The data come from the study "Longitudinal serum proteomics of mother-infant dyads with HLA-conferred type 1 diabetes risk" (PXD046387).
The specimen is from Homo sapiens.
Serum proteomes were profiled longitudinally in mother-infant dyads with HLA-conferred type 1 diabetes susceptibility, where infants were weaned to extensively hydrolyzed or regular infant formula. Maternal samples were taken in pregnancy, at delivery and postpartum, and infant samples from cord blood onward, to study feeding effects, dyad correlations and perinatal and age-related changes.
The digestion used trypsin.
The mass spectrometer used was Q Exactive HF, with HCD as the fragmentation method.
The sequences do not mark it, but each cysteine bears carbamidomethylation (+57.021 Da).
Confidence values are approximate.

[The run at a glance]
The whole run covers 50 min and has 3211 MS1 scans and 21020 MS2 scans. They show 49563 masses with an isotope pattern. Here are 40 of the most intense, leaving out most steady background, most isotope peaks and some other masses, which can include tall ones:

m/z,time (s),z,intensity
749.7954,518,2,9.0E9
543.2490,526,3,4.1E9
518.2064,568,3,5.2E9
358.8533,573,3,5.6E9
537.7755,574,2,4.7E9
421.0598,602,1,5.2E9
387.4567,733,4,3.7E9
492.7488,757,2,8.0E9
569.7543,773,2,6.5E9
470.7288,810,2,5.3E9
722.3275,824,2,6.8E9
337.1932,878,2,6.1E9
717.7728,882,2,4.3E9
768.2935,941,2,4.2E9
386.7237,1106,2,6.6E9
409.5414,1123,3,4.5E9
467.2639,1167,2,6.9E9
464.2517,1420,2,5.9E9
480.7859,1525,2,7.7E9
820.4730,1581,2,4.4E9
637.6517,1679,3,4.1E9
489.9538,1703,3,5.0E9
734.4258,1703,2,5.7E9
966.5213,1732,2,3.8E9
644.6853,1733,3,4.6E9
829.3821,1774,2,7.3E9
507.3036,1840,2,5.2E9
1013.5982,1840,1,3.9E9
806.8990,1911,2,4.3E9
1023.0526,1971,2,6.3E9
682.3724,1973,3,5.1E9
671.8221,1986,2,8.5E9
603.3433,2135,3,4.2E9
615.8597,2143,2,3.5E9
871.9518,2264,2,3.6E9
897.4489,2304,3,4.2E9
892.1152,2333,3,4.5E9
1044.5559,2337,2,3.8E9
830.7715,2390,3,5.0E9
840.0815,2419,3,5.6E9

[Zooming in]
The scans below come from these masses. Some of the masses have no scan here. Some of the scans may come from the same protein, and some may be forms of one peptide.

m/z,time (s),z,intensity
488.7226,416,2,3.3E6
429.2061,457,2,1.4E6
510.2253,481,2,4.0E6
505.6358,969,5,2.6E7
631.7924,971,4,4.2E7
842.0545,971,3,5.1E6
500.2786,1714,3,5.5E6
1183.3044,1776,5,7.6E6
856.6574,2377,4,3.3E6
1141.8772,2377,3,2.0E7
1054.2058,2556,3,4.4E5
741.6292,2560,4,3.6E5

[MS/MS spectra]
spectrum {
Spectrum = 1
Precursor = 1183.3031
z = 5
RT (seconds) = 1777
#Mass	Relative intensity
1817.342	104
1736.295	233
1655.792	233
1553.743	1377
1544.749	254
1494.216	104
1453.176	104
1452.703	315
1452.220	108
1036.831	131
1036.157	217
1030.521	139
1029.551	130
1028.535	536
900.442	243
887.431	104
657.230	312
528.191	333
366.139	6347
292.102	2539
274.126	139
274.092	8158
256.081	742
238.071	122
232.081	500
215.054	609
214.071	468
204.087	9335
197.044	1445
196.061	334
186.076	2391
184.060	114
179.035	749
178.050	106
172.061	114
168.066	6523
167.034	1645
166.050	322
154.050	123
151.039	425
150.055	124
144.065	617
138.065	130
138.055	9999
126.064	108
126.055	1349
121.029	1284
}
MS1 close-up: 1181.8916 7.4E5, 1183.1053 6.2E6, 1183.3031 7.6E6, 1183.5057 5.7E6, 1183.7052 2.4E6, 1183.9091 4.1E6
Sequence: no confident match

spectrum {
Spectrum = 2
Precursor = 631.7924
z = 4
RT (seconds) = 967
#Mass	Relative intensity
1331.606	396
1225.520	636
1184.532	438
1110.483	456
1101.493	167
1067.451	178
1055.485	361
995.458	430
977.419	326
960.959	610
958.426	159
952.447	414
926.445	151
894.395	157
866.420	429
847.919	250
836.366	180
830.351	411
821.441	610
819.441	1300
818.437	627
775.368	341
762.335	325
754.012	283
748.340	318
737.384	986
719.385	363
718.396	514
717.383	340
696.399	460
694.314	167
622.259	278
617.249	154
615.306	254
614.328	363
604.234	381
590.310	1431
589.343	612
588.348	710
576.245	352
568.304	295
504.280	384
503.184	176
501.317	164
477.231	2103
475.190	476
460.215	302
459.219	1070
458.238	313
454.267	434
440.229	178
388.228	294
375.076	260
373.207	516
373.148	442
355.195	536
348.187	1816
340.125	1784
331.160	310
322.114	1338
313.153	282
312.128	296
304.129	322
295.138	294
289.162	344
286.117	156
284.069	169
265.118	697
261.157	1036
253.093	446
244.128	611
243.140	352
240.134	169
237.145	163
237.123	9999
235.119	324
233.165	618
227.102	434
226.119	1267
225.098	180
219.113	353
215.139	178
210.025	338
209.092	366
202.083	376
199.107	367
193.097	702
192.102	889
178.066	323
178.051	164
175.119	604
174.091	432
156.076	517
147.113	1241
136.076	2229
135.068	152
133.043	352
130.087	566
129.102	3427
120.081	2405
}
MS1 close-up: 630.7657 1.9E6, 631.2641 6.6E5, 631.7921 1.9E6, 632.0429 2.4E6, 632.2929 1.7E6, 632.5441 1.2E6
Sequence: TYSDHPEKVNKDDEEFIESNK
ID confidence: 0.99
Explained peaks:
120.081 immonium F
129.102 y1-H2O
130.087 y1-NH3
136.076 immonium Y
147.113 y1
199.107 PE-CO internal
202.083 SN internal
209.092 PE-H2O internal
225.098 DH-CO internal
227.102 PE internal
235.119 HP internal
237.123 a2
244.128 y2-NH3
253.093 DH internal
261.157 y2
265.118 b2
322.114 SDH-H2O internal
331.160 y3-NH3
340.125 SDH internal
348.187 y3
355.195 PEK internal
454.267 PEKV internal
459.219 y4-H2O
477.231 y4
503.184 YSDH internal
576.245 a5
590.310 y5
604.234 b5
696.399 PEKVNK internal
719.385 y6-H2O
737.384 y6
754.012 y19 3+
775.368 y13-NH3 2+
847.919 y14 2+
866.420 y7
894.395 b15 2+
952.447 y16-NH3 2+
958.426 b8
960.959 y16 2+
995.458 y8
1110.483 y9
1225.520 y10

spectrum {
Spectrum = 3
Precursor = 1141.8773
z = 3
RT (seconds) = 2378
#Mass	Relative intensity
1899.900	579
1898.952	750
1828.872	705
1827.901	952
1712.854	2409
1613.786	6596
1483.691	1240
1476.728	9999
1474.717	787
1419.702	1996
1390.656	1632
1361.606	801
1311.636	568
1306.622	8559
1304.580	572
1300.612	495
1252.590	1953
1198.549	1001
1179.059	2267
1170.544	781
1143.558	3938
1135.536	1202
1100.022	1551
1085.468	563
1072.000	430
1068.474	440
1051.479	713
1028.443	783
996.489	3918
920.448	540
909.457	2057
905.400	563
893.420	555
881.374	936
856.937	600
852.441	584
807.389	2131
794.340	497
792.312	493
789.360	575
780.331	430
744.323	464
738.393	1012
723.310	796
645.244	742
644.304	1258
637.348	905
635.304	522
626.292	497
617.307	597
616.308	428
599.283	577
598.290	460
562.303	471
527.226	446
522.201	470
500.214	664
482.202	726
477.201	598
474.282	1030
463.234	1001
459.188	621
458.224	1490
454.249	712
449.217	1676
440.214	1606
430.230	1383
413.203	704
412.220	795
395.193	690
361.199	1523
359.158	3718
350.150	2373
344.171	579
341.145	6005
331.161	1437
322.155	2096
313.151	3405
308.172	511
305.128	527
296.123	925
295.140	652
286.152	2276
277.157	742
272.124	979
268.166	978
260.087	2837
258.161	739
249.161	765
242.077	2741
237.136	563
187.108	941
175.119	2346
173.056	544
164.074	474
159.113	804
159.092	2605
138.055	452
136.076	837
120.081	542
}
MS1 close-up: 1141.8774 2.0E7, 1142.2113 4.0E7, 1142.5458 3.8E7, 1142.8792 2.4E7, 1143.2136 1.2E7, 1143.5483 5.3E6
Sequence: GDSVVWYLFSAGNEADVHGIYFSGNTYLWR
ID confidence: 0.99
Explained peaks:
120.081 immonium F
136.076 immonium Y
159.092 immonium W
159.113 SV-CO internal
173.056 b2
175.119 y1
187.108 SV internal
237.136 VH internal
242.077 b3-H2O
249.161 YL-CO internal
260.087 b3
277.157 YL internal
308.172 HGI internal
322.155 WY-CO internal
331.161 a4
341.145 b4-H2O
344.171 y2-NH3
350.150 WY internal
359.158 b4
361.199 y2
430.230 a5
440.214 b5-H2O
449.217 VWY internal
458.224 b5
463.234 WYL internal
474.282 y3
562.303 VWYL internal
616.308 a6
626.292 b6-H2O
637.348 y4
644.304 b6
738.393 y5
789.360 b7-H2O
807.389 y13 2+
852.441 y6
856.937 y14 2+
909.457 y7
920.448 b8
996.489 y8
1100.022 y19 2+
1135.536 y20 2+
1143.558 y9
1170.544 y21-NH3 2+
1179.059 y21 2+
1252.590 y22 2+
1300.612 y23-NH3 2+
1306.622 y10
1390.656 y24 2+
1419.702 y11
1476.728 y12
1483.691 y25 2+
1613.786 y13
1712.854 y14
1827.901 y15

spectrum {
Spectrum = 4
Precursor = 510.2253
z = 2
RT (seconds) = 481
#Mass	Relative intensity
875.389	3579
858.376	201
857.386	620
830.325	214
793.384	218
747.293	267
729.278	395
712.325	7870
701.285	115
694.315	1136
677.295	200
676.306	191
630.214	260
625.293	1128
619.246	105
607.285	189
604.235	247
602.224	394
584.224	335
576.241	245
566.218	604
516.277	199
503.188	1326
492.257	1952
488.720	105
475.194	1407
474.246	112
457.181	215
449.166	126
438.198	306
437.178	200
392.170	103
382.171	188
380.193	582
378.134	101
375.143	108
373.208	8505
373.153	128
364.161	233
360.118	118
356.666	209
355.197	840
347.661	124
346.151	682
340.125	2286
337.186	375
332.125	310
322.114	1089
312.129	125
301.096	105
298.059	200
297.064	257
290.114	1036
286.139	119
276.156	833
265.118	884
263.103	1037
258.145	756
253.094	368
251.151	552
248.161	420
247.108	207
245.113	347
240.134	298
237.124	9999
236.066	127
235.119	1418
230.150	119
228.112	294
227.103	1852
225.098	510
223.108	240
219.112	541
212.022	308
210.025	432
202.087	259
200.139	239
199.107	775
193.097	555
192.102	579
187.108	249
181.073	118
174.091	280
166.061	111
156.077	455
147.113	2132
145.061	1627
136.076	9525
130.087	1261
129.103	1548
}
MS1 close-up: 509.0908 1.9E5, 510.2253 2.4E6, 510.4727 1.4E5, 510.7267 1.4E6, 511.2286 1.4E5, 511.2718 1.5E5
Sequence: [Carbamyl]-TYSDHPEK
ID confidence: 0.90
Explained peaks:
129.103 y1-H2O
130.087 y1-NH3
136.076 immonium Y
145.061 b1
147.113 y1
199.107 PE-CO internal
225.098 DH-CO internal
227.103 PE internal
235.119 HP internal
253.094 DH internal
258.145 y2-H2O
276.156 y2
290.114 b2-H2O
322.114 SDH-H2O internal
340.125 SDH internal
346.151 HPE-H2O internal
347.661 y6-H2O 2+
355.197 y3-H2O
356.666 y6 2+
364.161 HPE internal
373.208 y3
437.178 SDHP internal
438.198 y7 2+
492.257 y4-H2O
503.188 YSDH internal
607.285 y5-H2O
625.293 y5
694.315 y6-H2O
712.325 y6
857.386 y7-H2O
875.389 y7

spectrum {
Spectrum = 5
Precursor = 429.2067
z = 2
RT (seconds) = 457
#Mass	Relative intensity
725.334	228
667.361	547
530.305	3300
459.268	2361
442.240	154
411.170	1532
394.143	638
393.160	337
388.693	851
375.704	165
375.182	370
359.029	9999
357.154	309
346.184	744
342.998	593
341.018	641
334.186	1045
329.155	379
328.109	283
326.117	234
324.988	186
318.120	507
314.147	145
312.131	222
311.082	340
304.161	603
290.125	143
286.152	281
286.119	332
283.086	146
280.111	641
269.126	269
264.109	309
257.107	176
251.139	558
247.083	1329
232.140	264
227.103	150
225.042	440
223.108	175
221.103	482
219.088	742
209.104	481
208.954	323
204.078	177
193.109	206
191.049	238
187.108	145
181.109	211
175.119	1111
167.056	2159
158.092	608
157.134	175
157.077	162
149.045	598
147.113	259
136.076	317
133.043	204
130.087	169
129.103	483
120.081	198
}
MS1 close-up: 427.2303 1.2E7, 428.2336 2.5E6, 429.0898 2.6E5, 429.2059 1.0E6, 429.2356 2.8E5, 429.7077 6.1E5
Sequence: [Carbamyl]-M[Oxidation]HAINGR
ID confidence: 0.90
Explained peaks:
158.092 y1-NH3
175.119 y1
191.049 b1
232.140 y2
264.109 b2-CH4SO
328.109 b2
329.155 y3-NH3
334.186 y6 2+
346.184 y3
442.240 y4-NH3
459.268 y4
530.305 y5
667.361 y6

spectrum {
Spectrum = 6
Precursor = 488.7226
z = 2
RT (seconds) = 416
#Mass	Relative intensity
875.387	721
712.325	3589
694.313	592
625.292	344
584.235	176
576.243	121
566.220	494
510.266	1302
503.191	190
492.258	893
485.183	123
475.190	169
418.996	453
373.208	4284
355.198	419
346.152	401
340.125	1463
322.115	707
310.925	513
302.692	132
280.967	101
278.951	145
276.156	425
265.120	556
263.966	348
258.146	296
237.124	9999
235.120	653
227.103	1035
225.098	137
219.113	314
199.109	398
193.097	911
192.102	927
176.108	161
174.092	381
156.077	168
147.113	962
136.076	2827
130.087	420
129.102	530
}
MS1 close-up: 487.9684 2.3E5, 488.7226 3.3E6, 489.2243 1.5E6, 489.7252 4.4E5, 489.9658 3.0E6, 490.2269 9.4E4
Compared with scan 4, the neutral mass is about 43.01 Da lighter. The peaks in common include that scan's y1, y2, y3, y5, y6 and y7.
Sequence: TYSDHPEK
ID confidence: 0.99
Explained peaks:
129.102 y1-H2O
130.087 y1-NH3
136.076 immonium Y
147.113 y1
199.109 PE-CO internal
227.103 PE internal
235.120 HP internal
237.124 a2
258.146 y2-H2O
265.120 b2
276.156 y2
322.115 SDH-H2O internal
340.125 SDH internal
355.198 y3-H2O
373.208 y3
492.258 y4-H2O
503.191 YSDH internal
510.266 y4
625.292 y5
694.313 y6-H2O
712.325 y6
875.387 y7

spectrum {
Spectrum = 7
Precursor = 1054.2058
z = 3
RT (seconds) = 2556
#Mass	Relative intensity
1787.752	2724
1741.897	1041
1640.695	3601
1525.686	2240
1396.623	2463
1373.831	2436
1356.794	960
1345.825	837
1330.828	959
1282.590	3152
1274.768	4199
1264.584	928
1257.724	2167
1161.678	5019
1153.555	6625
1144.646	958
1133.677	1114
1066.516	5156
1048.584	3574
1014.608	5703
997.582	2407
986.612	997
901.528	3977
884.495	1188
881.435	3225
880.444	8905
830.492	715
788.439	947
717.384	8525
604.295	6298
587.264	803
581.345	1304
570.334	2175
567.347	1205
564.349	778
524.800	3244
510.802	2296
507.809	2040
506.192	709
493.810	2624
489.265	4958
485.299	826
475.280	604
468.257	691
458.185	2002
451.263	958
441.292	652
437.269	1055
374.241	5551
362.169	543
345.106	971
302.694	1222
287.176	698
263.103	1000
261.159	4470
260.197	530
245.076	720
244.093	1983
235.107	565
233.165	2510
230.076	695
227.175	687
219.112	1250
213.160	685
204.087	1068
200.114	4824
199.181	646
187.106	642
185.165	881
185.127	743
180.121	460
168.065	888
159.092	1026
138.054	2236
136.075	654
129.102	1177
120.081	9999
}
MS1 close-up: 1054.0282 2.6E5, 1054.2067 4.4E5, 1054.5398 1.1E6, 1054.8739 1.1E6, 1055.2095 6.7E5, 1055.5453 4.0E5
Sequence: RK[Carbamyl]LEFALLFLVFDENESWYLDDNIK
ID confidence: 0.80
Not ruled out: [Carbamyl]-RKLEFALLFLVFDENESWYLDDNIK (0.05)
Explained peaks for the first candidate:
120.081 immonium F
129.102 y1-H2O
136.075 immonium Y
159.092 immonium W
185.127 AL internal
185.165 LV-CO internal
199.181 LL-CO internal
213.160 LV internal
219.112 FA internal
227.175 LL internal
230.076 DN internal
233.165 LF-CO internal
235.107 FD-CO internal
244.093 EN internal
245.076 DE internal
260.197 y2
261.159 LF internal
263.103 FD internal
345.106 DDN internal
362.169 VFD internal
374.241 y3
441.292 b3
451.263 b7 2+
458.185 LDDN internal
489.265 y4
506.192 FDEN internal
507.809 b8 2+
570.334 b4
581.345 b9 2+
587.264 y5-NH3
604.295 y5
717.384 y6
788.439 b6
880.444 y7
884.495 b7-NH3
901.528 b7
986.612 a8
997.582 b8-NH3
1014.608 b8
1066.516 y8
1133.677 a9
1144.646 b9-NH3
1153.555 y9
1161.678 b9
1257.724 b10-NH3
1264.584 y10-H2O
1274.768 b10
1282.590 y10
1356.794 b11-NH3
1373.831 b11
1396.623 y11
1525.686 y12
1640.695 y13
1787.752 y14

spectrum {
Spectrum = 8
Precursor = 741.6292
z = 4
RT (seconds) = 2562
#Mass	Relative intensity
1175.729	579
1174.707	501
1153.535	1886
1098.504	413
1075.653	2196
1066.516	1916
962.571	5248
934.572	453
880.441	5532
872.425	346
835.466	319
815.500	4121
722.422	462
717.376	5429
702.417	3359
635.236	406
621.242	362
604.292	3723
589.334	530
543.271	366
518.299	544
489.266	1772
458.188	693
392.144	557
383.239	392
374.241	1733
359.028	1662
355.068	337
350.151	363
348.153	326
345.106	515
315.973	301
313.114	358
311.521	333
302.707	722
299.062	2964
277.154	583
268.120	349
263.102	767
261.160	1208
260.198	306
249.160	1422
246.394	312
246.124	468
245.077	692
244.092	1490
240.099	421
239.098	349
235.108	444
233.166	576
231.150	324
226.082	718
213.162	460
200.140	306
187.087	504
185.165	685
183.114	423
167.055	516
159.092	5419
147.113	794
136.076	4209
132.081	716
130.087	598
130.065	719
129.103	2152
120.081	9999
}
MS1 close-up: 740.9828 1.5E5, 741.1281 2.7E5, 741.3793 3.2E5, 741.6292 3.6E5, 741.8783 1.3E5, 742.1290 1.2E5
Sequence: KLEFALLFLVFDENESWYLDDNIK isolated at M+2
ID confidence: 0.98
Explained peaks:
120.081 immonium F
129.103 y1-H2O
130.087 y1-NH3
136.076 immonium Y
147.113 y1
159.092 immonium W
185.165 LV-CO internal
213.162 LV internal
226.082 EN-H2O internal
233.166 LF-CO internal
235.108 FD-CO internal
244.092 EN internal
245.077 DE internal
249.160 YL-CO internal
260.198 y2
261.160 LF internal
263.102 FD internal
277.154 YL internal
345.106 DDN internal
348.153 EFA internal
350.151 WY internal
374.241 y3
392.144 FDE internal
458.188 LDDN internal
489.266 y4
518.299 b4
589.334 b5
604.292 y5
702.417 b6
717.376 y6
815.500 b7
880.441 y7
934.572 a8
962.571 b8
1066.516 y8
1075.653 b9

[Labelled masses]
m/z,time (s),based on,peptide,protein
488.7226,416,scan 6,TYSDHPEK,CP
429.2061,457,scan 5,[Carbamyl]-M[Oxidation]HAINGR,CP
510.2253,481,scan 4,[Carbamyl]-TYSDHPEK,CP
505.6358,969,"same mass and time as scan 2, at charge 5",TYSDHPEKVNKDDEEFIESNK,CP
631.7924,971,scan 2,TYSDHPEKVNKDDEEFIESNK,CP
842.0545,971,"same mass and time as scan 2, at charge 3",TYSDHPEKVNKDDEEFIESNK,CP
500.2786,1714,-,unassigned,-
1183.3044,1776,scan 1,unassigned,-
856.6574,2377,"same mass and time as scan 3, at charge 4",GDSVVWYLFSAGNEADVHGIYFSGNTYLWR,CP
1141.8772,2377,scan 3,GDSVVWYLFSAGNEADVHGIYFSGNTYLWR,CP
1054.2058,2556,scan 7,RK[Carbamyl]LEFALLFLVFDENESWYLDDNIK (site uncertain),CP
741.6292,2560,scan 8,KLEFALLFLVFDENESWYLDDNIK isolated at M+2,CP

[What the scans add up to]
- Scans 2, 3, 4, 5, 6, 7 and 8: 6 peptides of Ceruloplasmin (CP, P00450). These scans cover residues 639-668 and 912-964 of its 1065 residues.